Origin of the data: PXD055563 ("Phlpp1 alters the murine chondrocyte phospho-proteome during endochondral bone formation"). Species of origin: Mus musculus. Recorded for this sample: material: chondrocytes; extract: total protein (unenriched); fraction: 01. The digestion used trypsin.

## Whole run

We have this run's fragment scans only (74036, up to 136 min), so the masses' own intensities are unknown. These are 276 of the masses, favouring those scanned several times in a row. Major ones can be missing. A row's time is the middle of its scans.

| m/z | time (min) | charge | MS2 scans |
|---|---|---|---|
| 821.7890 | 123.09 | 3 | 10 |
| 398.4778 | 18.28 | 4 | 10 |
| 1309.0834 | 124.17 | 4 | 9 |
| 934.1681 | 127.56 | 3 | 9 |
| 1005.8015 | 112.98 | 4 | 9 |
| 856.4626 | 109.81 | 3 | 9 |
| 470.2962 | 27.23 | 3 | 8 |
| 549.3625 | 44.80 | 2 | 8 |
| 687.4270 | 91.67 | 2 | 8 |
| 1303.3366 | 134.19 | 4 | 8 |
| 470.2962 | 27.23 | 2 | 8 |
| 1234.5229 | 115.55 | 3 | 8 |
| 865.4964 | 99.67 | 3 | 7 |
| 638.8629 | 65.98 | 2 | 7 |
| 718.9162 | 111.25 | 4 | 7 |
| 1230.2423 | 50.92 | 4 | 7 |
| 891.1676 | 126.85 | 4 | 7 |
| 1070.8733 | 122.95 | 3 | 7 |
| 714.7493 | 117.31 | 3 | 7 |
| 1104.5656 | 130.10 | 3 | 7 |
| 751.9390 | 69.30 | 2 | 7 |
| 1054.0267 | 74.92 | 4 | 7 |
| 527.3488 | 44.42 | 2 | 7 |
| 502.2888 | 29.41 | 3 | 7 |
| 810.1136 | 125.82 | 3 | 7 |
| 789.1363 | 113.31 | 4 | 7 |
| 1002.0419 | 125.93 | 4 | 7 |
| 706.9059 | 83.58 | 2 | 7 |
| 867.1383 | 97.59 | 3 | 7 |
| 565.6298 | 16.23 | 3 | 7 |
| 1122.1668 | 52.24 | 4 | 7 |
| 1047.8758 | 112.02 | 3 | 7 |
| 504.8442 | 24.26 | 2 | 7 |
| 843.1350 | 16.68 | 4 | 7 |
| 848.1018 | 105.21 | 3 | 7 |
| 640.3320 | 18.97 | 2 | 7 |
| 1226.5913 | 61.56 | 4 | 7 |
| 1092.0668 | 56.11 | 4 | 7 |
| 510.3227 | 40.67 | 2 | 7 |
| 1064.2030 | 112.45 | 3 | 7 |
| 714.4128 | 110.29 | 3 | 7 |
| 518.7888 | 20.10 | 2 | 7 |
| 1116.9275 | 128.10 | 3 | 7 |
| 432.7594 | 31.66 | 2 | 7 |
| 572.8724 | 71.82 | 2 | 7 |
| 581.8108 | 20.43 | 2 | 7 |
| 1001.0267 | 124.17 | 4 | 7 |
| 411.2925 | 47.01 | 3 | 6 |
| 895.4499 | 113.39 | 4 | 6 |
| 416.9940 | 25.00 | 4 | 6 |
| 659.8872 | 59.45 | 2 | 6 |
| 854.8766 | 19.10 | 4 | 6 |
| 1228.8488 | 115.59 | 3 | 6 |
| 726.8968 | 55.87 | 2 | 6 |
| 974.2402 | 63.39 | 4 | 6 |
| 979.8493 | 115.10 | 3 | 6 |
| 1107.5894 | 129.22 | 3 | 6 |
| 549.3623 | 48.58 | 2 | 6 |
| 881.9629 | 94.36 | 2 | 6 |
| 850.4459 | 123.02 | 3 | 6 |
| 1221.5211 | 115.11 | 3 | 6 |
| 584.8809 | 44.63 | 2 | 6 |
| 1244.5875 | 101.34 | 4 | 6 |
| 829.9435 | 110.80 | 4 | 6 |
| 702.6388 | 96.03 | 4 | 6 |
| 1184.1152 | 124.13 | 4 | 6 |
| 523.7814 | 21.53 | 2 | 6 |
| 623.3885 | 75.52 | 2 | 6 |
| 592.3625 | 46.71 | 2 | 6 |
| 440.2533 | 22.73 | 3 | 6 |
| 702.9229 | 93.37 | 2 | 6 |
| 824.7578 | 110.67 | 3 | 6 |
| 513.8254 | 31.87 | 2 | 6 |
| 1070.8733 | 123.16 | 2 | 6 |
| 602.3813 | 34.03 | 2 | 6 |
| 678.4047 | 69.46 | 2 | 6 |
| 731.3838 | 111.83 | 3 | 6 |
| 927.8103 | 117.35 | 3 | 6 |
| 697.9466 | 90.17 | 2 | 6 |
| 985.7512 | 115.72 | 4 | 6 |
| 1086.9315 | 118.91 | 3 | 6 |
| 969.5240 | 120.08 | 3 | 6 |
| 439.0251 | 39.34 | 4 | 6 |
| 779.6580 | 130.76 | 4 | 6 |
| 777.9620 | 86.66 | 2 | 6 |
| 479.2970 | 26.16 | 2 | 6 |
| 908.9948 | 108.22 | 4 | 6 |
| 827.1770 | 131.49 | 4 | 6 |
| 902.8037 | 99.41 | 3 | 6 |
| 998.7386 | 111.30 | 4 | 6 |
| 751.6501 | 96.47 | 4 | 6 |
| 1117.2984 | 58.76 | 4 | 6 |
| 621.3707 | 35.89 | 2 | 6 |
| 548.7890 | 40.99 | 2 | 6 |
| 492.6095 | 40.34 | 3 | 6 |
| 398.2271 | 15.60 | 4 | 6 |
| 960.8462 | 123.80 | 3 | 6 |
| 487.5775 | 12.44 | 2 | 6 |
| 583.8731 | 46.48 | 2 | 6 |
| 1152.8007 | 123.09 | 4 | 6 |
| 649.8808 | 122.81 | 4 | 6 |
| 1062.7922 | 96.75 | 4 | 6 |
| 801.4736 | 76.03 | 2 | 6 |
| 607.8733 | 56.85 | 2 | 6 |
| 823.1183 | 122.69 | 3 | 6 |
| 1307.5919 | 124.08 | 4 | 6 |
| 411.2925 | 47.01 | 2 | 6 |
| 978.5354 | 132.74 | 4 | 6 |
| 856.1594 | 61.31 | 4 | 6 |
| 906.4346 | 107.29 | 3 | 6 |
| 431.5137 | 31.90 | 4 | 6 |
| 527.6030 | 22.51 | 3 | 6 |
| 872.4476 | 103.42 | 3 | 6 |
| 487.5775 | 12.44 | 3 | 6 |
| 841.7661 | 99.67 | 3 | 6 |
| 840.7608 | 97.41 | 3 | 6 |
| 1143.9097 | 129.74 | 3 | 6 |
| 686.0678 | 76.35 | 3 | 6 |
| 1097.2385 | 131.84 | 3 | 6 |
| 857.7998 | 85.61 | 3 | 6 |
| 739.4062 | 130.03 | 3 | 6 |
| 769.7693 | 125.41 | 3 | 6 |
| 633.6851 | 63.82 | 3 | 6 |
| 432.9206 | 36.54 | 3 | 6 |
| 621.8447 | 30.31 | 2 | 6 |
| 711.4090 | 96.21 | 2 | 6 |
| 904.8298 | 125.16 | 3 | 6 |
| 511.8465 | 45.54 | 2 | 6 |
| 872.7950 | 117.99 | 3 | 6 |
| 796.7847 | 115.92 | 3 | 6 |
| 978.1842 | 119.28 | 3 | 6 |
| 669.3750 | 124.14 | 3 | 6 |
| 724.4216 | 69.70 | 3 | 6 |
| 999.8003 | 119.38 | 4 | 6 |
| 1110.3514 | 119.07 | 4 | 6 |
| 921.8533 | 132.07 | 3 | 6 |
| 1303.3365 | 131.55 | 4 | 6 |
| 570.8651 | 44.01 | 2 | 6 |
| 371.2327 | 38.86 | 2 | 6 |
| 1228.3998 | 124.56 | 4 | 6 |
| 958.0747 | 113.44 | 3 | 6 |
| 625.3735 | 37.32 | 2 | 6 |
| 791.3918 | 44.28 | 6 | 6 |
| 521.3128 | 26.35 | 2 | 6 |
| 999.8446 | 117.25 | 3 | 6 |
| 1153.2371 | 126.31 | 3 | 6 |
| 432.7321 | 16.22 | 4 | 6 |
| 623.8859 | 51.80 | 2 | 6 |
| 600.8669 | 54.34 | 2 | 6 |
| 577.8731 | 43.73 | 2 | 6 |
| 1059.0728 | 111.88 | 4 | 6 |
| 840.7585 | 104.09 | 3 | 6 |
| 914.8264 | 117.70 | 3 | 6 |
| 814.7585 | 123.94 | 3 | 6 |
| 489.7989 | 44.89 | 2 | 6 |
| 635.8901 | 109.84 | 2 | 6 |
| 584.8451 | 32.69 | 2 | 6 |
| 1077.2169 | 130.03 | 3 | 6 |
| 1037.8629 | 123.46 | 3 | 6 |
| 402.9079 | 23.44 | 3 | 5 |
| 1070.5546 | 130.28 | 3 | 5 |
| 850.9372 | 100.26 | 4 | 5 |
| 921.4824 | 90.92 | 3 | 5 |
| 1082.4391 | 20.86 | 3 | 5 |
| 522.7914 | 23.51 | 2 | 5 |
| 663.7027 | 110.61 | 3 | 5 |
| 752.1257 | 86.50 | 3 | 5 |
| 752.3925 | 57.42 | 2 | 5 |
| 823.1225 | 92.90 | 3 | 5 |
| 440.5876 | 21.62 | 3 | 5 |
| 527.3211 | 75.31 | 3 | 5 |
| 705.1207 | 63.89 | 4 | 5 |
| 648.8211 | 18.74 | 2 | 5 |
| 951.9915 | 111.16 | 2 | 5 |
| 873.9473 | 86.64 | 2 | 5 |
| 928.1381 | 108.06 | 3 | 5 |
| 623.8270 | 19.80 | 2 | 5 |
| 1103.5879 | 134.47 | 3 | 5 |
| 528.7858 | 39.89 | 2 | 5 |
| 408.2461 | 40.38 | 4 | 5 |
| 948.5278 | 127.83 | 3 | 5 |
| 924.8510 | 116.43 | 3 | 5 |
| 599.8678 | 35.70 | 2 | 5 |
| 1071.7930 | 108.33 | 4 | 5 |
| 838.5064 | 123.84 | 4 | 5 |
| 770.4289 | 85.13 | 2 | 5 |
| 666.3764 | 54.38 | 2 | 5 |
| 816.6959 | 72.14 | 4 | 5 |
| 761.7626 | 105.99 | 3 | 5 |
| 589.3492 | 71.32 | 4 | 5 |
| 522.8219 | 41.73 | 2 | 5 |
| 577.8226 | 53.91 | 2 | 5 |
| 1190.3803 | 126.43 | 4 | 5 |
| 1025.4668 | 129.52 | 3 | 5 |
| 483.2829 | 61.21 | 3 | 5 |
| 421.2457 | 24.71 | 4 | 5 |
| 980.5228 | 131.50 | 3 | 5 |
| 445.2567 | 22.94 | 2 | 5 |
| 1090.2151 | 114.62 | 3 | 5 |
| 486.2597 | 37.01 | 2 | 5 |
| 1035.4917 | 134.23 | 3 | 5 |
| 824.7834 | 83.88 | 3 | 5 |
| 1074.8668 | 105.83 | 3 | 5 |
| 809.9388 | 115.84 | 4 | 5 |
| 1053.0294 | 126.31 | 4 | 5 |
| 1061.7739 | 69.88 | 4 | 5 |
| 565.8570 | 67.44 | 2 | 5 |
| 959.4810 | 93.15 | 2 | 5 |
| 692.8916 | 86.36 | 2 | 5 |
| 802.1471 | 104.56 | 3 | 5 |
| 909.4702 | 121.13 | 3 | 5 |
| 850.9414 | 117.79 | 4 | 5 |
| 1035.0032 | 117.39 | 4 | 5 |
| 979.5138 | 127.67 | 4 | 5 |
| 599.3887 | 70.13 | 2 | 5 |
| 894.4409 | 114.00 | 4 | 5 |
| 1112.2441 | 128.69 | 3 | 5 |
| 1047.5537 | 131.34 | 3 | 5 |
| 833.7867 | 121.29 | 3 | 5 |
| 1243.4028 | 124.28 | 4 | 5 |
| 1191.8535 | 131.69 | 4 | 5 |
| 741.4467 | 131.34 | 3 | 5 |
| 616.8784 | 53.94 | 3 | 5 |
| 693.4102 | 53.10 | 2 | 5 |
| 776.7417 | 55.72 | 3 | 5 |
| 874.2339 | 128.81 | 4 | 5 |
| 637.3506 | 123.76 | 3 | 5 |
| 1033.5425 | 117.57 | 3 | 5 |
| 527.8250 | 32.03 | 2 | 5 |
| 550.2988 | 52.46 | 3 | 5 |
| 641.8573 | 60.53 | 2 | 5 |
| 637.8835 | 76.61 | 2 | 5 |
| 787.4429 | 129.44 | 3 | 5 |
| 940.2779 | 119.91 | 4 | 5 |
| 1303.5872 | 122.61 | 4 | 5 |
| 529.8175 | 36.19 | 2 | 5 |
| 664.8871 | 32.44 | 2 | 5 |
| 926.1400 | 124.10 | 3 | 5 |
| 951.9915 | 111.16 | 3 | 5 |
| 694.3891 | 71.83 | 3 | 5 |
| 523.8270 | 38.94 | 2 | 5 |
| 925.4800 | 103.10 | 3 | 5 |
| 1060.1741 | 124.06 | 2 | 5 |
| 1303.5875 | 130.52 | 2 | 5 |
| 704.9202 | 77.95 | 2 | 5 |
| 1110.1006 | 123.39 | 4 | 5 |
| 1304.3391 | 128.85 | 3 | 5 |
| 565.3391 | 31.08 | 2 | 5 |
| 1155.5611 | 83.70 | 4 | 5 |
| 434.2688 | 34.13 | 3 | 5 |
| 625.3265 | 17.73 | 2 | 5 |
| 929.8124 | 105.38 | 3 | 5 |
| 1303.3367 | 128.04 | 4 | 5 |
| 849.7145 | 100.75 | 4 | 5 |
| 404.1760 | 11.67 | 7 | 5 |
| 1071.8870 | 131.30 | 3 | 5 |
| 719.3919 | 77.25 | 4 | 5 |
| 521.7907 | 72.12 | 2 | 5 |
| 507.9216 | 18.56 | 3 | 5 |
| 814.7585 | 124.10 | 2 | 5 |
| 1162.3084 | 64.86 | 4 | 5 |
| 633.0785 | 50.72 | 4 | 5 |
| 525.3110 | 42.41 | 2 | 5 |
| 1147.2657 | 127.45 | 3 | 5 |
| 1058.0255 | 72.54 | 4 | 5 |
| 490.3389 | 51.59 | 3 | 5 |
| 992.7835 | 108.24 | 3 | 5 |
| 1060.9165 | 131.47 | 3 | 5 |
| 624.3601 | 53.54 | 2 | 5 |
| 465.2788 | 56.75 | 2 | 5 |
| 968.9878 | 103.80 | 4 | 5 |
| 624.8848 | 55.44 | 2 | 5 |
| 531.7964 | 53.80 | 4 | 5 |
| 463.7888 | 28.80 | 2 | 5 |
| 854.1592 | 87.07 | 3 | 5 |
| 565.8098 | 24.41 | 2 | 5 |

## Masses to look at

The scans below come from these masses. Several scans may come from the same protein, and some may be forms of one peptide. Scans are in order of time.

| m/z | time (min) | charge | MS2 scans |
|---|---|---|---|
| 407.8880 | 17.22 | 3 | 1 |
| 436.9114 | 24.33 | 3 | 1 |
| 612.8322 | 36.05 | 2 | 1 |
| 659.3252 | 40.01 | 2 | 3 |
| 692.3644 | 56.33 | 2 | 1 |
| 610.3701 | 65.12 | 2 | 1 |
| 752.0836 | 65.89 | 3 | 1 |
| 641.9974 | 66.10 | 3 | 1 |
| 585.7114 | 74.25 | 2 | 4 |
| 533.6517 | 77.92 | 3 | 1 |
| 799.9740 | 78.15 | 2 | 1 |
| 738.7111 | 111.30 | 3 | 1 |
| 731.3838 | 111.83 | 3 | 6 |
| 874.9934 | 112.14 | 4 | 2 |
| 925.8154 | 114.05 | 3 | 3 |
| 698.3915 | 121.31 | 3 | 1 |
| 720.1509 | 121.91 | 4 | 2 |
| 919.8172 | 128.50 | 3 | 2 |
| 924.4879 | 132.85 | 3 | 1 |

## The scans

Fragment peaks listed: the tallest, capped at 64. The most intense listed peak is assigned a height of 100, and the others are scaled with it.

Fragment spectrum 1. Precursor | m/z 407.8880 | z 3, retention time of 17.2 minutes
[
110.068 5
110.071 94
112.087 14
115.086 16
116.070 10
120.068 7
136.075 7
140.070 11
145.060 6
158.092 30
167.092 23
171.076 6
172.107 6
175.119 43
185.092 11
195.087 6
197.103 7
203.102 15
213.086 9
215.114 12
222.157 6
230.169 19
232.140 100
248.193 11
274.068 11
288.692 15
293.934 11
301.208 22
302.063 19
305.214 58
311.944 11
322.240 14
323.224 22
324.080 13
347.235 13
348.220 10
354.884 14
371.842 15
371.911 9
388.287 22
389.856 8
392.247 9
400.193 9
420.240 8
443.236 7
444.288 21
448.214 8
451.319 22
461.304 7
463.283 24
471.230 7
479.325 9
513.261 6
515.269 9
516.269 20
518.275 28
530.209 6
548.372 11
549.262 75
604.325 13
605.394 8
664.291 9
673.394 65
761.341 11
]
Marked peaks: 232.140 [y2], 549.262 [y5], 673.394 [b3], 305.214 [cleaved tag], 175.119 [y1], 158.092 [y1-NH3], 112.087 [imm. R-NH3], 215.114 [y2-NH3], 761.341 [y7], 515.269 [b7-H2O++], 664.291 [y6], 448.214 [y4], 530.209 [internal PN(+0.98)TTD]
Putative peptide: (+304.21)-RPN(+0.98)TTDGR
Match confidence: 99%
From: DDB1- and CUL4-associated factor 8 (Dcaf8, Q8N7N5)

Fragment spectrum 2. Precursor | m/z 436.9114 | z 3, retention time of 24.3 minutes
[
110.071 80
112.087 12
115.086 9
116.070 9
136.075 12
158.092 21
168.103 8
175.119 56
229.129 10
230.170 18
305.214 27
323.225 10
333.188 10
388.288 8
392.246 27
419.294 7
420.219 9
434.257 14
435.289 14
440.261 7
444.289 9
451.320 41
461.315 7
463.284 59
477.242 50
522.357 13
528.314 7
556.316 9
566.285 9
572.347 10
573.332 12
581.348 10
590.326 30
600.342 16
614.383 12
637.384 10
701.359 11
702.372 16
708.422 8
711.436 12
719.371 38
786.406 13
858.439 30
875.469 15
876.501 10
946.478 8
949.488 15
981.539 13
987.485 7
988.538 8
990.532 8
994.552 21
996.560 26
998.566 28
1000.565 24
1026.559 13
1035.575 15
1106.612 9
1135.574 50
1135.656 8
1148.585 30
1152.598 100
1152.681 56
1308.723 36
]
Marked peaks: 175.119 [y1], 477.242 [y5], 719.371 [y7], 1308.723 [precursor], 858.439 [y8-NH3], 590.326 [y6], 305.214 [cleaved tag], 158.092 [y1-NH3], 702.372 [b3-NH3], 875.469 [y8], 434.257 [b1], 573.332 [b2-NH3], 112.087 [imm. R-NH3], 701.359 [y7-H2O], 333.188 [y3], 229.129 [y2-NH3], 572.347 [b2-H2O], 420.219 [y4]
Putative peptide: (+304.21)-ERELGSSAR
Match confidence: 99%
From: DDB1- and CUL4-associated factor 8 (Dcaf8, Q8N7N5)

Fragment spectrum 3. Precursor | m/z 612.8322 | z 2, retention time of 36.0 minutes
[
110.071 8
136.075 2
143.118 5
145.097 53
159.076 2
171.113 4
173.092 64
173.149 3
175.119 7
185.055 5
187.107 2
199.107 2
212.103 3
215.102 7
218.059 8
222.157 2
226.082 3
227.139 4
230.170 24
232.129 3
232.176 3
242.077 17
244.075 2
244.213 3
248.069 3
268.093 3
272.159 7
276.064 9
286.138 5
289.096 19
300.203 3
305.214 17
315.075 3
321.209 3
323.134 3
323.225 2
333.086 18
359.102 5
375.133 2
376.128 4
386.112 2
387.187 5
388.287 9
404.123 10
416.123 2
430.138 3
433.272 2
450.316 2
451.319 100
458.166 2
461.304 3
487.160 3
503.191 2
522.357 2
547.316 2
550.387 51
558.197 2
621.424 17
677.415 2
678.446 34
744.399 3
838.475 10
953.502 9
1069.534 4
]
Marked peaks: 451.319 [y1], 173.092 [b2], 145.097 [a2], 550.387 [y2], 678.446 [y4], 289.096 [internal C(+57.02)GA], 333.086 [internal DC(+57.02)G], 621.424 [y3], 305.214 [cleaved tag], 838.475 [y5], 404.123 [internal DC(+57.02)GA], 953.502 [y6], 276.064 [internal DC(+57.02)], 218.059 [internal C(+57.02)G], 272.159 [b3], 215.102 [internal VD], 143.118 [internal AV-CO], 286.138 [internal AVD], 387.187 [b4], 171.113 [internal AV], 248.069 [internal DC(+57.02)-CO], 375.133 [internal VDC(+57.02)], 187.107 [internal VD-CO]
Putative peptide: TAVDC(+57.02)GAVK(+304.21)
Match confidence: 99%
From: Prosaposin (Psap, Q61207)

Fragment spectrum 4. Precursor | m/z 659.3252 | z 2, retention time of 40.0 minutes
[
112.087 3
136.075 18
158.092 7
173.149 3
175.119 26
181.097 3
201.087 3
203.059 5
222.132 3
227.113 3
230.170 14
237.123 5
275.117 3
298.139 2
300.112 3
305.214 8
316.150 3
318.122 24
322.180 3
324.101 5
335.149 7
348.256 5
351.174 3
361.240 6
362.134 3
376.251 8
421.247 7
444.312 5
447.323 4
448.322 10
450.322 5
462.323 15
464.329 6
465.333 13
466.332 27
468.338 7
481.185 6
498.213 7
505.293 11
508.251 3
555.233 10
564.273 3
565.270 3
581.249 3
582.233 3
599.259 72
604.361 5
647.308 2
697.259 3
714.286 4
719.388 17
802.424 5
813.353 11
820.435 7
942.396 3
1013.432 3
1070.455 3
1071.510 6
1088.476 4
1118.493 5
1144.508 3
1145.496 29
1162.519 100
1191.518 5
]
Marked peaks: 599.259 [y4], 175.119 [y1], 318.122 [y2-NH3], 136.075 [imm. Y], 719.388 [b4], 505.293 [b2], 813.353 [y6], 305.214 [cleaved tag], 376.251 [b1], 158.092 [y1-NH3], 498.213 [y3], 820.435 [b5], 335.149 [y2], 481.185 [y3-NH3], 604.361 [b3], 802.424 [b5-H2O], 348.256 [a1], 324.101 [internal YC(+57.02)], 714.286 [y5], 581.249 [y4-H2O], 112.087 [imm. R-NH3], 697.259 [y5-NH3], 582.233 [y4-NH3], 942.396 [y7], 316.150 [internal VDT], 298.139 [internal VDT-H2O]
Putative peptide: (+304.21)-AEVDTYC(+57.02)R
Match confidence: 99%
From: MHC class II antigen E beta (H2-Eb1, A0A2Z4T259)

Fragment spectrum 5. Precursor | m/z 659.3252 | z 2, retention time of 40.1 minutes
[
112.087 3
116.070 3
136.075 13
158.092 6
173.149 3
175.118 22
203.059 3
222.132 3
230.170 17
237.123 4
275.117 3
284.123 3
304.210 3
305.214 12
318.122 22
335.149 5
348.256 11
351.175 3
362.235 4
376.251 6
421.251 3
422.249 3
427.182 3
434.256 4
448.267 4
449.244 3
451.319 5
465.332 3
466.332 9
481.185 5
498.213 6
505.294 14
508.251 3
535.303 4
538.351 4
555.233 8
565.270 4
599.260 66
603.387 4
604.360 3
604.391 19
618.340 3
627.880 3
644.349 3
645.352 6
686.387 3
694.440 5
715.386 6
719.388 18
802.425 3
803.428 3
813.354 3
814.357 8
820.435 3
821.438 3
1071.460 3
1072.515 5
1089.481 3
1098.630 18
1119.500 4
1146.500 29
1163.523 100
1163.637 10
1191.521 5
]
Same precursor as scan 4 and at about the same time. Shared peaks include scan 4's b3, b4, b5, y1, y2, y3, y4 and y6.
Marked peaks: 599.260 [y4], 318.122 [y2-NH3], 175.118 [y1], 719.388 [b4], 505.294 [b2], 136.075 [imm. Y], 305.214 [cleaved tag], 348.256 [a1], 498.213 [y3], 376.251 [b1], 158.092 [y1-NH3], 335.149 [y2], 481.185 [y3-NH3], 813.354 [y6], 112.087 [imm. R-NH3], 820.435 [b5], 604.360 [b3], 802.425 [b5-H2O]
Putative peptide: (+304.21)-AEVDTYC(+57.02)R
Match confidence: 99%
From: MHC class II antigen E beta (H2-Eb1, A0A2Z4T259)

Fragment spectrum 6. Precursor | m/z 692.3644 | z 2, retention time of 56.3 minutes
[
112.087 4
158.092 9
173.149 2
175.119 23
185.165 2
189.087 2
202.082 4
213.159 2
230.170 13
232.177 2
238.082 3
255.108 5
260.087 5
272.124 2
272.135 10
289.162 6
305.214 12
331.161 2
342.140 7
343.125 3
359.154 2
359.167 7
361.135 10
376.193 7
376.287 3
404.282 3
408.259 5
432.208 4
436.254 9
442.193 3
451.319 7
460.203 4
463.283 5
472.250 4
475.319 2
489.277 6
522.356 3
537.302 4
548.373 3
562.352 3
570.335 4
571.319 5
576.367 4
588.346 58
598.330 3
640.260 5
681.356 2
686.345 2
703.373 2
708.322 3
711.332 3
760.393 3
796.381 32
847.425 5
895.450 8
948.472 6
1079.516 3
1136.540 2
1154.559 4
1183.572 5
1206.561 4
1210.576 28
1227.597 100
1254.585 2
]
Marked peaks: 588.346 [y5], 796.381 [b5], 175.119 [y1], 305.214 [cleaved tag], 272.135 [y2-NH3], 361.135 [internal TSGD], 158.092 [y1-NH3], 436.254 [b1], 895.450 [b6], 359.167 [y3-NH3], 376.193 [y3], 948.472 [y9], 489.277 [y4], 289.162 [y2], 847.425 [y8], 260.087 [internal SGD], 408.259 [a1], 571.319 [y5-NH3], 112.087 [imm. R-NH3], 570.335 [y5-H2O], 537.302 [b2], 472.250 [y4-NH3], 202.082 [internal SN], 760.393 [y7], 213.159 [internal VL], 272.124 [internal GDV], 686.345 [y6-NH3], 189.087 [internal TS], 185.165 [internal VL-CO], 359.154 [internal SGDV], 681.356 [b4], 703.373 [y6]
Putative peptide: (+304.21)-MTSGDVLSNR
Match confidence: 99%
From: Golgi-resident adenosine 3',5'-bisphosphate 3'-phosphatase (Bpnt2, Q80V26)

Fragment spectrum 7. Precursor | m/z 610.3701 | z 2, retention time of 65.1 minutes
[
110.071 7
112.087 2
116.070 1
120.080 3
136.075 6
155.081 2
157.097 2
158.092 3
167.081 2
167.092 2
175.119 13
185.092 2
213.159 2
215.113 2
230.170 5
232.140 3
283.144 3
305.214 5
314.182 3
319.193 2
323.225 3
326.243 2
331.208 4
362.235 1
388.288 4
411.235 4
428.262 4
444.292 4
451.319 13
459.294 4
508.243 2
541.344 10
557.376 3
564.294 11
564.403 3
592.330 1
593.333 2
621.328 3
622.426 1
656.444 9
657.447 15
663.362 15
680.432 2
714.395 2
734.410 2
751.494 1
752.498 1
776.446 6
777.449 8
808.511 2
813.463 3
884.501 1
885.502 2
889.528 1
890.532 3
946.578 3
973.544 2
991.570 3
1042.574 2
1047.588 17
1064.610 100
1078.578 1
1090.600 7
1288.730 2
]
Marked peaks: 663.362 [b4], 175.119 [y1], 564.294 [b3], 656.444 [y6], 776.446 [b5], 305.214 [cleaved tag], 331.208 [y3], 444.292 [y4], 158.092 [y1-NH3], 232.140 [y2], 314.182 [y3-NH3], 557.376 [y5], 215.113 [y2-NH3], 326.243 [internal VII], 112.087 [imm. R-NH3], 889.528 [b6], 362.235 [b1]
Putative peptide: (+304.21)-GSDVIIVGR
Match confidence: 99%
From: Uridine 5'-monophosphate synthase (Umps, P13439)

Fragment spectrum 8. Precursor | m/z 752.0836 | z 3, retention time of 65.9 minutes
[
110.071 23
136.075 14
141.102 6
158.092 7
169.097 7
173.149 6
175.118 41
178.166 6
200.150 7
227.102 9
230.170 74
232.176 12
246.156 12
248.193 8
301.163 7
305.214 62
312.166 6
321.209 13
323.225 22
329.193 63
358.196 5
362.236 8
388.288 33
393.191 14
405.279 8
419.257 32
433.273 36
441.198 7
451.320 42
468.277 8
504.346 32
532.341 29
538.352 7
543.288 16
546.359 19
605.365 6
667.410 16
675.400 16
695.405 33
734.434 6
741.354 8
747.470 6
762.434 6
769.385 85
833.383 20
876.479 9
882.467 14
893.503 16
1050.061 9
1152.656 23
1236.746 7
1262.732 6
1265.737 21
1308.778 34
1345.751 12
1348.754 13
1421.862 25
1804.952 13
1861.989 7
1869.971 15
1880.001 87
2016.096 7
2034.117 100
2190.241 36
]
Marked peaks: 769.385 [y7-CH4SO], 329.193 [y3-CH4SO], 305.214 [cleaved tag], 175.118 [y1], 433.273 [b1], 1308.778 [b6], 1421.862 [b7], 833.383 [y7], 546.359 [b2], 543.288 [y5-CH4SO], 675.400 [b3], 393.191 [y3], 882.467 [y8-CH4SO], 1804.952 [y13-NH3], 246.156 [y2], 876.479 [b5], 405.279 [a1], 158.092 [y1-NH3], 762.434 [b4], 734.434 [a4]
Putative peptide: (+304.21)-QLESNK(+304.21)IPEVDM(+15.99)AR
Match confidence: 99%
From: Prosaposin (Psap, Q61207)

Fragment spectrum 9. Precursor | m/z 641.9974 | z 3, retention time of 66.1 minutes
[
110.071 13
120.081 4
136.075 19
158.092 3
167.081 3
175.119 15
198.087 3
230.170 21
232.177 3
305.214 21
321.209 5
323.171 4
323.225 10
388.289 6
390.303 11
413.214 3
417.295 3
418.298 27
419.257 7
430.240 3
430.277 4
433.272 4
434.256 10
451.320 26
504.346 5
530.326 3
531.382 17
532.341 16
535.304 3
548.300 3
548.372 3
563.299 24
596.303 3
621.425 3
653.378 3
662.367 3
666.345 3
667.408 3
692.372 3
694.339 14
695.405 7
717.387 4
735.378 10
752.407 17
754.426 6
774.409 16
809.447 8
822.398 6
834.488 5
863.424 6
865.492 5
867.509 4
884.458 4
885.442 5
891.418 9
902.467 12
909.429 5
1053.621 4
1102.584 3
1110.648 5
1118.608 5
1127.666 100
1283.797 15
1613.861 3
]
Marked peaks: 563.299 [b2], 305.214 [cleaved tag], 774.409 [y8], 175.119 [y1], 694.339 [b3], 902.467 [y9], 434.256 [b1], 891.418 [b5-H2O], 822.398 [b4], 885.442 [y9-NH3], 909.429 [b5], 430.277 [y4], 884.458 [y9-H2O], 717.387 [y7], 158.092 [y1-NH3], 1102.584 [y11], 535.304 [a2], 666.345 [a3]
Putative peptide: (+304.21)-EEMQSLQGGTEAIAR
Match confidence: 99%
From: Junction-mediating and -regulatory protein (Jmy, Q9QXM1)

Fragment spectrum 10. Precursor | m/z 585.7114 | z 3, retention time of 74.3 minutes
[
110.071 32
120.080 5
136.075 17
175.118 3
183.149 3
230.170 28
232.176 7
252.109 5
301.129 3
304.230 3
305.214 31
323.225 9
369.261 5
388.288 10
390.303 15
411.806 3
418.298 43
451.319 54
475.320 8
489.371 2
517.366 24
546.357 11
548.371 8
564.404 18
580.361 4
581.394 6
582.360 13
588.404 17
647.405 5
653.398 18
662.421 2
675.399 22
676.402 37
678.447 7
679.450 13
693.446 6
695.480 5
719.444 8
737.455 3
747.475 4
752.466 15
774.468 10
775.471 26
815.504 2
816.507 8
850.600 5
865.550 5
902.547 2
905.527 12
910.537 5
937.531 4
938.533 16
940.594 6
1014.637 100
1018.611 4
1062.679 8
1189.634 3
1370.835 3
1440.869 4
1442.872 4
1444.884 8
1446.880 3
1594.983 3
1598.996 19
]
Marked peaks: 451.319 [y1], 305.214 [cleaved tag], 905.527 [y5], 1062.679 [b4], 693.446 [y3], 369.261 [b1++], 850.600 [b2], 1018.611 [y6], 580.361 [y2]
Putative peptide: (+304.21)-K(+304.21)LPDLEK(+304.21)
Match confidence: 90%
From: Golgi-resident adenosine 3',5'-bisphosphate 3'-phosphatase (Bpnt2, Q80V26)
Looks chimeric with: (+304.21)-IGAEVYHNLK(+304.21) (3+, m/z 584.68): 475.320 [b2], 546.357 [b3], 564.404 [y2], 675.399 [b4], 678.447 [y3], 774.468 [b5], 815.504 [y4], 937.531 [b6]

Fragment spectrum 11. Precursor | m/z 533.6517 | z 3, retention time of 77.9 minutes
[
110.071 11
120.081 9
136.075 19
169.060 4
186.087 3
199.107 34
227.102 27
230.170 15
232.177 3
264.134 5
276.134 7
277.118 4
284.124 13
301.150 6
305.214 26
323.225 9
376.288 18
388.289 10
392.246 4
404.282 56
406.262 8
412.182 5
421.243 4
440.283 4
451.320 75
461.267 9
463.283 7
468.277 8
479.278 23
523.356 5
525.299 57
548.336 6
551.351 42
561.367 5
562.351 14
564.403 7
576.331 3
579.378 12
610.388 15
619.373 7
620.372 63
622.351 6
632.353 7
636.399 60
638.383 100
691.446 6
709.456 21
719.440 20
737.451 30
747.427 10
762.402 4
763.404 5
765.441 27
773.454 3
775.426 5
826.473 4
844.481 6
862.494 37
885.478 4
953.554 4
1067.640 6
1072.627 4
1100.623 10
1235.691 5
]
Marked peaks: 638.383 [b3], 451.320 [y1], 620.372 [b3-H2O], 636.399 [y3], 404.282 [b1], 551.351 [b2], 862.494 [y5], 199.107 [internal PE-CO], 737.451 [b4], 227.102 [internal PE], 765.441 [y4], 305.214 [cleaved tag], 709.456 [a4], 719.440 [b4-H2O], 376.288 [a1], 610.388 [a3], 562.351 [y2-NH3], 284.124 [internal PEG], 579.378 [y2], 747.427 [y4-H2O], 120.081 [imm. F], 619.373 [y3-NH3], 844.481 [y5-H2O], 523.356 [a2], 561.367 [y2-H2O], 412.182 [internal PEGQ], 186.087 [internal GQ]
Putative peptide: (+304.21)-VFSVPEGQK(+304.21)
Match confidence: 99%
From: WD repeat domain phosphoinositide-interacting protein 1 (Wipi1, Q8R3E3)

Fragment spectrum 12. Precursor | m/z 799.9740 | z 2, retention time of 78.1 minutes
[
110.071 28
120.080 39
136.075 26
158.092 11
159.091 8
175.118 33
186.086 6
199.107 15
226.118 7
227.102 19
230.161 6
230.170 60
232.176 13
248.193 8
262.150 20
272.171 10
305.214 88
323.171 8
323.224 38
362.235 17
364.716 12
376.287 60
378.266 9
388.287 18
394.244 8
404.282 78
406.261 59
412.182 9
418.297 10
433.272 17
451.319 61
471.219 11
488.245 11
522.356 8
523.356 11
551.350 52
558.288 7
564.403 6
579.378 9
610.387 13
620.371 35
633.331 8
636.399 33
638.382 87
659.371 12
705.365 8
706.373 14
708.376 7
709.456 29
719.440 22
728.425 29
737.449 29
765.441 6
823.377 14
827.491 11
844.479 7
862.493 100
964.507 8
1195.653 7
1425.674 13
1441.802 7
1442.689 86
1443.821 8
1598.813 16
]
Same neutral mass as scan 11, in a different charge state and at about the same time. The peaks in common include that scan's b2, b3, b4, y1, y2, y3, y4 and y5.
Marked peaks: 862.493 [y5], 305.214 [cleaved tag], 638.382 [b3], 404.282 [b1], 451.319 [y1], 376.287 [a1], 551.350 [b2], 120.080 [imm. F], 620.371 [b3-H2O], 636.399 [y3], 737.449 [b4], 709.456 [a4], 719.440 [b4-H2O], 227.102 [internal PE], 199.107 [internal PE-CO], 610.387 [a3], 523.356 [a2], 158.092 [internal GQ-CO], 412.182 [internal PEGQ], 579.378 [y2], 1195.653 [y8], 844.479 [y5-H2O], 765.441 [y4], 186.086 [internal GQ]
Putative peptide: (+304.21)-VFSVPEGQK(+304.21)
Match confidence: 99%
From: WD repeat domain phosphoinositide-interacting protein 1 (Wipi1, Q8R3E3)

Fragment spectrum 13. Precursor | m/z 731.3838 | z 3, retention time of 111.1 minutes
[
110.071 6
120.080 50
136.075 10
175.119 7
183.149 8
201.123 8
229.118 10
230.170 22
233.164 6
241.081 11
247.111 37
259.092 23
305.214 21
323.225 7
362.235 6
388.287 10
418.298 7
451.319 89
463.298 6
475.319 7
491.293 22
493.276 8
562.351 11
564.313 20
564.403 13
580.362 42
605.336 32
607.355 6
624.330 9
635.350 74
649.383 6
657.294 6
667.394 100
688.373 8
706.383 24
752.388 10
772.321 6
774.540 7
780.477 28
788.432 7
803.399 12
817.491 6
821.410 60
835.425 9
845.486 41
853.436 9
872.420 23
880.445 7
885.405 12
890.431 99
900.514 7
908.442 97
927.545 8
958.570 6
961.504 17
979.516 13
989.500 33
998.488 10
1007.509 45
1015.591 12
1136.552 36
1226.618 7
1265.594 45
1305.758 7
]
Marked peaks: 667.394 [y3], 890.431 [b5-H2O], 908.442 [b5], 451.319 [y1], 821.410 [b4], 120.080 [imm. F], 1007.509 [b6], 1265.594 [b8], 580.362 [y2], 1136.552 [b7], 989.500 [b6-H2O], 605.336 [b2], 780.477 [y4], 706.383 [b3], 259.092 [internal EE], 491.293 [b1], 305.214 [cleaved tag], 979.516 [a6], 803.399 [b4-H2O], 241.081 [internal EE-H2O], 562.351 [y2-H2O], 229.118 [internal VE], 201.123 [internal LS], 927.545 [y5], 688.373 [b3-H2O], 880.445 [a5], 649.383 [y3-H2O], 463.298 [a1]
Putative peptide: (+304.21)-WNTDSVEEFLSEK(+304.21)
Match confidence: 99%
From: Selenoprotein F (Selenof, Q9ERR7)

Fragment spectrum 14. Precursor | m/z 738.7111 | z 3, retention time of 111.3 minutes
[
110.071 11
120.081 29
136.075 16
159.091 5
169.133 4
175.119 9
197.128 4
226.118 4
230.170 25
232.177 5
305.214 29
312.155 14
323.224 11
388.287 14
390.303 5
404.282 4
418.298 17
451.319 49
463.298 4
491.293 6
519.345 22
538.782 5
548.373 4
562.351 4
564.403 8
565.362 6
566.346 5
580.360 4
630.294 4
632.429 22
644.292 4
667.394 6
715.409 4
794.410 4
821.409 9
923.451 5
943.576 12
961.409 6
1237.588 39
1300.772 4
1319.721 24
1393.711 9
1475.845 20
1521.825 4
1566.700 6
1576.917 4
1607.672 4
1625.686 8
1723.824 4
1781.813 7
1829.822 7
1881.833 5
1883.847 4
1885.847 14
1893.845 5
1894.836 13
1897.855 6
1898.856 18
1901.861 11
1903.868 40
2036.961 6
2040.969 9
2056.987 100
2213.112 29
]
Marked peaks: 451.319 [y1], 305.214 [cleaved tag], 120.081 [imm. F], 1393.711 [y9], 821.409 [b4], 491.293 [b1], 667.394 [y3], 159.091 [imm. W], 562.351 [y2-H2O], 580.360 [y2], 463.298 [a1], 1723.824 [y12]
Putative peptide: (+304.21)-WNTDSVEEFLSEK(+304.21), carrying a sodium ion in place of a proton (+21.982 Da) at an undetermined site
Match confidence: 40%
From: Selenoprotein F (Selenof, Q9ERR7), if the peptide is right

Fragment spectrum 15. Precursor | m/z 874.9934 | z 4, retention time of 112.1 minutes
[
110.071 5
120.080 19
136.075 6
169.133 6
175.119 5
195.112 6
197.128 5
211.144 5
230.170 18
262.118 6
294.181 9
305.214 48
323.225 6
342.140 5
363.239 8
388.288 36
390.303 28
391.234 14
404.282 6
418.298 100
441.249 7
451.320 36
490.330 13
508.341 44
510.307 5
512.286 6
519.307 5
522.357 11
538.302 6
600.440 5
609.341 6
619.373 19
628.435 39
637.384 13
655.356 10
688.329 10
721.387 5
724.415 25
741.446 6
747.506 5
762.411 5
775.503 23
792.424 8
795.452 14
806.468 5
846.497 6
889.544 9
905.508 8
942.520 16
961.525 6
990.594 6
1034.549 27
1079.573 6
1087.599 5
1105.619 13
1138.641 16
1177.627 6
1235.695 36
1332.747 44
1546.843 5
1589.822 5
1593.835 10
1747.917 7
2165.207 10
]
Marked peaks: 418.298 [b1], 305.214 [cleaved tag], 1332.747 [y10], 508.341 [y2], 628.435 [b3], 1235.695 [y9], 451.320 [y1], 390.303 [a1], 724.415 [y4], 775.503 [b4], 619.373 [y3-H2O], 120.080 [imm. F], 1138.641 [y8], 942.520 [y6], 795.452 [y5], 391.234 [internal PPPV], 1105.619 [b7], 637.384 [y3], 490.330 [y2-H2O], 2165.207 [b14], 688.329 [internal PLFNTD], 294.181 [internal PPV], 889.544 [b5], 441.249 [internal PPVF], 169.133 [internal PV-CO], 538.302 [internal PPPVF], 195.112 [internal PP], 512.286 [internal PPVFA], 609.341 [y9-H2O++], 262.118 [internal FN], 990.594 [b6], 1546.843 [b11], 600.440 [a3], 197.128 [internal PV], 747.506 [a4], 211.144 [internal PL]
Putative peptide: (+304.21)-IPLFNTDVDNLEGK(+304.21)PPPVFASEGK(+304.21)
Match confidence: 99%
From: Pseudouridylate synthase 7 homolog (Pus7, Q91VU7)

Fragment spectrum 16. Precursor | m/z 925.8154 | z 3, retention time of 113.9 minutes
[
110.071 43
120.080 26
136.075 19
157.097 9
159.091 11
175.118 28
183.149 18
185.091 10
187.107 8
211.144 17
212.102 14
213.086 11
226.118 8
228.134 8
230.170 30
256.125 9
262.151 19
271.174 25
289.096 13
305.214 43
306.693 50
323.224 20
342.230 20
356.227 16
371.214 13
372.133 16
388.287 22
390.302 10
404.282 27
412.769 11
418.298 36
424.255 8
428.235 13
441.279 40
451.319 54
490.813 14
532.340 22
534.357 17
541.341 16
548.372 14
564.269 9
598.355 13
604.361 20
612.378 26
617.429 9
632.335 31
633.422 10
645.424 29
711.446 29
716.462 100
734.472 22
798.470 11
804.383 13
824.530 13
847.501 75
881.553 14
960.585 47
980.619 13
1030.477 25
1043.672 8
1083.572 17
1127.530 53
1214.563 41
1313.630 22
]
Marked peaks: 716.462 [b4], 847.501 [b5], 1127.530 [y10], 960.585 [b6], 305.214 [cleaved tag], 1214.563 [y11], 418.298 [b1], 632.335 [y5], 645.424 [b3], 175.118 [y1], 1030.477 [y9], 1313.630 [y12], 532.340 [b2], 262.151 [y2], 804.383 [y7], 390.302 [a1], 617.429 [a3], 564.269 [y10++]
Putative peptide: (+304.21)-INIAMIC(+57.02)QTLVSPPEGDQEISR
Match confidence: 99%
From: Ceramide transfer protein (Cert1, Q9EQG9)

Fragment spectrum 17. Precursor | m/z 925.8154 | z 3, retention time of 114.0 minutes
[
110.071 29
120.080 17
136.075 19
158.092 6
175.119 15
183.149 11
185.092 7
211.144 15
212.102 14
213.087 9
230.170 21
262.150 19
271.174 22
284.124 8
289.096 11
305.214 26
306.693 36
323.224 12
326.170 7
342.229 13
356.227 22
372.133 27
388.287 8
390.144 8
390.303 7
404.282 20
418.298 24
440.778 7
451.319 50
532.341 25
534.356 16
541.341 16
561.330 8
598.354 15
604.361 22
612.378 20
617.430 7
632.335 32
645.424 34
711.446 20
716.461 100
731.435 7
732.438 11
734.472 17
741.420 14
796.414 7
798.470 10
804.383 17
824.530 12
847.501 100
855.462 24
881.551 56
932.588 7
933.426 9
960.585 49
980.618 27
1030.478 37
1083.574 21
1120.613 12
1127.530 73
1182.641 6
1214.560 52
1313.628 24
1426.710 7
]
Same precursor as scan 16 and at about the same time. The peaks in common include that scan's y1, y2, y5, y7, y9, y10, y11 and y12.
Marked peaks: 716.461 [b4], 847.501 [b5], 1127.530 [y10], 1214.560 [y11], 960.585 [b6], 1030.478 [y9], 645.424 [b3], 632.335 [y5], 372.133 [internal C(+57.02)QT-H2O], 305.214 [cleaved tag], 532.341 [b2], 1313.628 [y12], 418.298 [b1], 262.150 [y2], 804.383 [y7], 175.119 [y1], 1120.613 [b7], 289.096 [internal C(+57.02)Q], 933.426 [y8], 284.124 [internal PEG], 390.144 [internal C(+57.02)QT], 185.092 [internal SP], 617.430 [a3], 390.303 [a1], 932.588 [a6], 1426.710 [y13], 158.092 [y1-NH3]
Putative peptide: (+304.21)-INIAMIC(+57.02)QTLVSPPEGDQEISR
Match confidence: 99%
From: Ceramide transfer protein (Cert1, Q9EQG9)

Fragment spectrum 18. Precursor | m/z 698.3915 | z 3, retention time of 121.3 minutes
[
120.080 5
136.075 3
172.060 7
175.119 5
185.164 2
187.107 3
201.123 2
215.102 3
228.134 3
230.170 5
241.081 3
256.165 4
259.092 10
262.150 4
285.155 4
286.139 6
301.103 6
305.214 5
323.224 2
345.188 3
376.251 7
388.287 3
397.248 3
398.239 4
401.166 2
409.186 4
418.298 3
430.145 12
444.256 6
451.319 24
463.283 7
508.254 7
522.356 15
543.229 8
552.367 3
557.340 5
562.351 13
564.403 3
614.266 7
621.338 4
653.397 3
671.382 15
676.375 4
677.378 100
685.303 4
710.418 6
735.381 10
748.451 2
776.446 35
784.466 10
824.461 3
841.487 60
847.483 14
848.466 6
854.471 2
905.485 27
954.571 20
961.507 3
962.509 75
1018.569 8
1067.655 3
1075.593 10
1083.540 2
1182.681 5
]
Marked peaks: 677.378 [b4], 962.509 [b7], 841.487 [y8-CH4SO], 776.446 [b5], 905.485 [y8], 954.571 [y9-CH4SO], 671.382 [y6-CH4SO], 847.483 [b6], 562.351 [b3], 1075.593 [b8], 735.381 [y6], 784.466 [y7-CH4SO], 1018.569 [y9], 463.283 [b2], 508.254 [y4], 376.251 [b1], 848.466 [y7], 444.256 [y4-CH4SO], 286.139 [internal DVA], 305.214 [cleaved tag], 1182.681 [y11-CH4SO], 175.119 [y1], 557.340 [y5-CH4SO], 262.150 [y2], 409.186 [y3], 621.338 [y5], 285.155 [internal GLN], 398.239 [internal IGLN], 1067.655 [y10-CH4SO], 215.102 [internal VD], 228.134 [internal LN], 345.188 [y3-CH4SO], 187.107 [internal SV], 401.166 [internal DVAD], 748.451 [a5]
Putative peptide: (+304.21)-ASVDVADLIGLNLVM(+15.99)SR
Match confidence: 99%
From: BOS complex subunit TMEM147 (Tmem147, Q9CQG6)

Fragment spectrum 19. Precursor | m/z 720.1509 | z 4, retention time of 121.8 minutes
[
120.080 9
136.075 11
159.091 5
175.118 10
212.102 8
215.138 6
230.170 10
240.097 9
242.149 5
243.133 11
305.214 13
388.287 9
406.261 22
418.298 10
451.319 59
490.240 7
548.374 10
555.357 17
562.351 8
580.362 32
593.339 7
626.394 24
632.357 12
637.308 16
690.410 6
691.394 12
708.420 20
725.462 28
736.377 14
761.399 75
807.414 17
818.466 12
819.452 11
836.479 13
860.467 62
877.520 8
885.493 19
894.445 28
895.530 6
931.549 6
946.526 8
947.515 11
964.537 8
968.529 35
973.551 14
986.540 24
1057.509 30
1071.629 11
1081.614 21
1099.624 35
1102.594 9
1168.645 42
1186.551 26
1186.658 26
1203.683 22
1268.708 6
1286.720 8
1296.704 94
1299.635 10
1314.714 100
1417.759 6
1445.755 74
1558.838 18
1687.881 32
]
Marked peaks: 1314.714 [b9], 1296.704 [b9-H2O], 1445.755 [b10], 451.319 [y1], 1168.645 [b8-H2O], 968.529 [b6-H2O], 1099.624 [b7], 580.362 [y2], 1687.881 [b12], 725.462 [b4], 1186.658 [b8], 986.540 [b6], 626.394 [b3], 1081.614 [b7-H2O], 708.420 [y3], 885.493 [b5], 1558.838 [b11], 555.357 [b2], 836.479 [y4], 305.214 [cleaved tag], 691.394 [y3-NH3], 818.466 [y4-H2O], 1071.629 [a7], 819.452 [y4-NH3], 243.133 [internal LE], 947.515 [y5-NH3], 418.298 [b1], 562.351 [y2-H2O], 964.537 [y5], 946.526 [y13++], 1286.720 [a9], 690.410 [y3-H2O], 215.138 [internal TL], 1417.759 [a10], 242.149 [internal LQ]
Putative peptide: (+304.21)-LHAVC(+57.02)TLSQMLEILQQQEK(+304.21)
Match confidence: 99%
From: Uridine 5'-monophosphate synthase (Umps, P13439)
Looks chimeric with: (+304.21)-TPEEVIEYSAVFWER (3+, m/z 720.37): 175.118 [y1], 490.240 [y3], 632.357 [b3], 637.308 [y4], 736.377 [y5], 761.399 [b4], 807.414 [y6], 860.467 [b5], 894.445 [y7], 973.551 [b6], 1057.509 [y8], 1102.594 [b7], 1186.551 [y9], 1299.635 [y10]

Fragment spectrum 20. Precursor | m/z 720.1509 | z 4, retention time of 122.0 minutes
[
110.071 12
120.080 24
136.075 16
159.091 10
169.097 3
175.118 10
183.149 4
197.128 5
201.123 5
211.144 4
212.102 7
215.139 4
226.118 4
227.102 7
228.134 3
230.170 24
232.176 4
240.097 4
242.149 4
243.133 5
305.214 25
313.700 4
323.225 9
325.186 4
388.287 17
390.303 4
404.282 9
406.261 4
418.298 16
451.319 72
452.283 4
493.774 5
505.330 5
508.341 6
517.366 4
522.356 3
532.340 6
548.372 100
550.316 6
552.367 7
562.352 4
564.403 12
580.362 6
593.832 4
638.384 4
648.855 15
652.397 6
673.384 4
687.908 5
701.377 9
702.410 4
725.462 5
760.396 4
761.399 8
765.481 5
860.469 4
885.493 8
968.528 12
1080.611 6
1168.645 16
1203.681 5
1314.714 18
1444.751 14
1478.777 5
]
Same precursor as scan 19 and at about the same time. Shared peaks include that scan's b1, b4, b5, b9, y1 and y2.
Marked peaks: 451.319 [y1], 305.214 [cleaved tag], 1314.714 [b9], 1168.645 [b8-H2O], 418.298 [b1], 648.855 [b9-H2O++], 110.071 [imm. H], 968.528 [b6-H2O], 885.493 [b5], 550.316 [b7++], 580.362 [y2], 493.774 [b6++], 725.462 [b4], 313.700 [b3++], 390.303 [a1], 593.832 [b8++], 562.352 [y2-H2O]
Putative peptide: (+304.21)-LHAVC(+57.02)TLSQMLEILQQQEK(+304.21)
Match confidence: 99%
From: Uridine 5'-monophosphate synthase (Umps, P13439)

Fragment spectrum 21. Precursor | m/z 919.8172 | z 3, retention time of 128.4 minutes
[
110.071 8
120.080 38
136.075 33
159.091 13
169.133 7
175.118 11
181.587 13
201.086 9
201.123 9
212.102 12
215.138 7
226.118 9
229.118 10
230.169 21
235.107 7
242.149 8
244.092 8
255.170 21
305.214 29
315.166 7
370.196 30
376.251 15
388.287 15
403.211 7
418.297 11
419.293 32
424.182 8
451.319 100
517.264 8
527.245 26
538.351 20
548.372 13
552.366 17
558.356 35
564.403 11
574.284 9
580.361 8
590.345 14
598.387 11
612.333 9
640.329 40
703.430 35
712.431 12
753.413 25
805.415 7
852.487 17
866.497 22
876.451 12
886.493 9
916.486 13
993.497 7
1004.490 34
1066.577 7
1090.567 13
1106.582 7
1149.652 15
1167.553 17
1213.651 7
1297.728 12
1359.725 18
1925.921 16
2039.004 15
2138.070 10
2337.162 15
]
Marked peaks: 451.319 [y1], 640.329 [b3], 136.075 [imm. Y], 305.214 [cleaved tag], 527.245 [b2], 753.413 [b4], 866.497 [b5], 552.366 [y2], 376.251 [b1], 886.493 [y5], 612.333 [a3], 1066.577 [b7]
Putative peptide: (+304.21)-AC(+47.98)LLIAEMSSAGSLATGNYTK(+304.21)
Match confidence: 40%
From: Uridine 5'-monophosphate synthase (Umps, P13439), if the peptide is right

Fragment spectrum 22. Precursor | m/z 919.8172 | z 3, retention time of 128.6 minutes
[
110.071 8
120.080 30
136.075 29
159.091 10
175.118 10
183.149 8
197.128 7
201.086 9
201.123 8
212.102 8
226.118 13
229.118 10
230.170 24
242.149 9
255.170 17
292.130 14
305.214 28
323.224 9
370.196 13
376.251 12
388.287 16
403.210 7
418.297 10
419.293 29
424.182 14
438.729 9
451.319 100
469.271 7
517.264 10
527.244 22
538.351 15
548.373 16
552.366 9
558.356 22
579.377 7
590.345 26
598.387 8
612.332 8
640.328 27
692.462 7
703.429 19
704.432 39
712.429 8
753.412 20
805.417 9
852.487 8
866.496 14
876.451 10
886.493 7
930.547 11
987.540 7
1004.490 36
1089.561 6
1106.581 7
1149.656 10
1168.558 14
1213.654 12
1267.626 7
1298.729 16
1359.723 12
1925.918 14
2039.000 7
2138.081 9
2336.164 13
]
Marked peaks: 451.319 [y1], 136.075 [imm. Y], 305.214 [cleaved tag], 640.328 [b3], 527.244 [b2], 753.412 [b4], 866.496 [b5], 376.251 [b1], 552.366 [y2], 612.332 [a3], 886.493 [y5], 987.540 [y6]
Putative peptide: (+304.21)-AC(+47.98)LLIAEMSSAGSLATGNYTK(+304.21)
Match confidence: 40%
From: Uridine 5'-monophosphate synthase (Umps, P13439), if the peptide is right

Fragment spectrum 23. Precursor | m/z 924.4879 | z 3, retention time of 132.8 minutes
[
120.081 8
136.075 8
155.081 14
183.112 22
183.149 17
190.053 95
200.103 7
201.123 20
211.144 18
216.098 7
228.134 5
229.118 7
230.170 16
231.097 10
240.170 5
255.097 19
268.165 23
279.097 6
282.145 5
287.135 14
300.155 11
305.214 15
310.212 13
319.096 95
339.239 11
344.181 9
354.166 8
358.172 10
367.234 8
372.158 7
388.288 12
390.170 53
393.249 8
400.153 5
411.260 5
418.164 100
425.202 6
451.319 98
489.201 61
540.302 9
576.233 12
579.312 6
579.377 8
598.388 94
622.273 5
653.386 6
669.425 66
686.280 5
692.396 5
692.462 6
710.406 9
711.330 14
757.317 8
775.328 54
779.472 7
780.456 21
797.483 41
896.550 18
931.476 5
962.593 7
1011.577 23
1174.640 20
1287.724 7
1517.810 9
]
Marked peaks: 418.164 [b3], 451.319 [y1], 190.053 [b1], 319.096 [b2], 598.388 [y2], 669.425 [y3], 489.201 [b4], 775.328 [b7], 390.170 [a3], 797.483 [y4], 1011.577 [y6], 268.165 [internal LGP], 183.112 [internal VT-H2O], 780.456 [y4-NH3], 1174.640 [y7], 201.123 [internal VT], 255.097 [b2-CH4SO], 211.144 [internal PL], 896.550 [y5], 183.149 [internal PL-CO], 305.214 [cleaved tag], 287.135 [internal ASQ], 711.330 [b7-CH4SO], 155.081 [internal GP], 310.212 [internal PLV], 576.233 [b5], 300.155 [internal EVA], 231.097 [internal TE], 358.172 [internal ASQA], 344.181 [internal TEL], 540.302 [internal PLVTE], 1517.810 [y10], 120.081 [imm. F], 354.166 [b3-CH4SO], 367.234 [internal GPLV], 136.075 [imm. Y], 757.317 [b7-H2O], 229.118 [internal EV], 1287.724 [y8], 779.472 [y4-H2O], 216.098 [internal SQ], 200.103 [internal QA], 653.386 [internal PLVTEL], 579.312 [y7-NH3++], 279.097 [internal YD], 425.202 [b4-CH4SO], 400.153 [b3-H2O], 686.280 [b6-H2O], 411.260 [internal PLVT], 228.134 [internal VQ], 282.145 [internal EVA-H2O]
Putative peptide: (+42.01)-M(+15.99)EVASQALGPLVTELYDVQAFK(+304.21)
Match confidence: 99%
From: Uridine 5'-monophosphate synthase (Umps, P13439)

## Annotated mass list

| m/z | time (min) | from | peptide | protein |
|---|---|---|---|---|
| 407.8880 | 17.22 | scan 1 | (+304.21)-RPN(+0.98)TTDGR | Dcaf8 |
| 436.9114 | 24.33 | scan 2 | (+304.21)-ERELGSSAR | Dcaf8 |
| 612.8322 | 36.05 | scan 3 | TAVDC(+57.02)GAVK(+304.21) | Psap |
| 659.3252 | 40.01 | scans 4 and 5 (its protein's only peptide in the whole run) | (+304.21)-AEVDTYC(+57.02)R | H2-Eb1 (rests on one peptide) |
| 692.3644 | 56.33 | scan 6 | (+304.21)-MTSGDVLSNR | Bpnt2 |
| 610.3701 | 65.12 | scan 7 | (+304.21)-GSDVIIVGR | Umps |
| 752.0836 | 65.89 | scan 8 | (+304.21)-QLESNK(+304.21)IPEVDM(+15.99)AR | Psap |
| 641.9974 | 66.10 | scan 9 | (+304.21)-EEMQSLQGGTEAIAR | Jmy |
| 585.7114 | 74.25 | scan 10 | (+304.21)-K(+304.21)LPDLEK(+304.21) | Bpnt2 |
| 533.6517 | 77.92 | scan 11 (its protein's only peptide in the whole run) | (+304.21)-VFSVPEGQK(+304.21) | Wipi1 (rests on one peptide) |
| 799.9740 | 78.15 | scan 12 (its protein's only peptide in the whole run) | (+304.21)-VFSVPEGQK(+304.21) | Wipi1 (rests on one peptide) |
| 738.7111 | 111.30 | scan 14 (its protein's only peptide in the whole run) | (+304.21)-WNTDSVEEFLSEK(+304.21) plus a sodium ion in place of a proton (+21.982 Da), site not determined (only a guess) | Selenof, if the peptide is right (rests on one peptide) |
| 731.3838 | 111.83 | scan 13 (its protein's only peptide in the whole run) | (+304.21)-WNTDSVEEFLSEK(+304.21) | Selenof (rests on one peptide) |
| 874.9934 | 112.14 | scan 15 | (+304.21)-IPLFNTDVDNLEGK(+304.21)PPPVFASEGK(+304.21) | Pus7 |
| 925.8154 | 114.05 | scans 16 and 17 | (+304.21)-INIAMIC(+57.02)QTLVSPPEGDQEISR | Cert1 |
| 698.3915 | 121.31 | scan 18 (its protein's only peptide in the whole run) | (+304.21)-ASVDVADLIGLNLVM(+15.99)SR | Tmem147 (rests on one peptide) |
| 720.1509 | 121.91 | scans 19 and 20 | (+304.21)-LHAVC(+57.02)TLSQMLEILQQQEK(+304.21) | Umps |
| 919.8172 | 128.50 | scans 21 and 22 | (+304.21)-AC(+47.98)LLIAEMSSAGSLATGNYTK(+304.21) (only a guess) | Umps, if the peptide is right |
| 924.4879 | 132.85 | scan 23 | (+42.01)-M(+15.99)EVASQALGPLVTELYDVQAFK(+304.21) | Umps |

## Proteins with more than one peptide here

- Scans 1 and 2: 2 peptides of DDB1- and CUL4-associated factor 8 (Dcaf8, Q8N7N5). These scans cover residues 5-12 and 154-162 of its 591 residues.
- Scans 3 and 8: 2 peptides of Prosaposin (Psap, Q61207). These scans cover residues 38-46 and 152-165 of its 557 residues.
- Scans 6 and 10: 2 peptides of Golgi-resident adenosine 3',5'-bisphosphate 3'-phosphatase (Bpnt2, Q80V26). These scans cover residues 104-113 and 347-353 of its 356 residues.
- Scans 7, 19, 20 and 23: 3 peptides of Uridine 5'-monophosphate synthase (Umps, P13439). These scans cover residues 1-22, 170-188 and 443-451 of its 481 residues. Scans 21 and 22 may belong here too.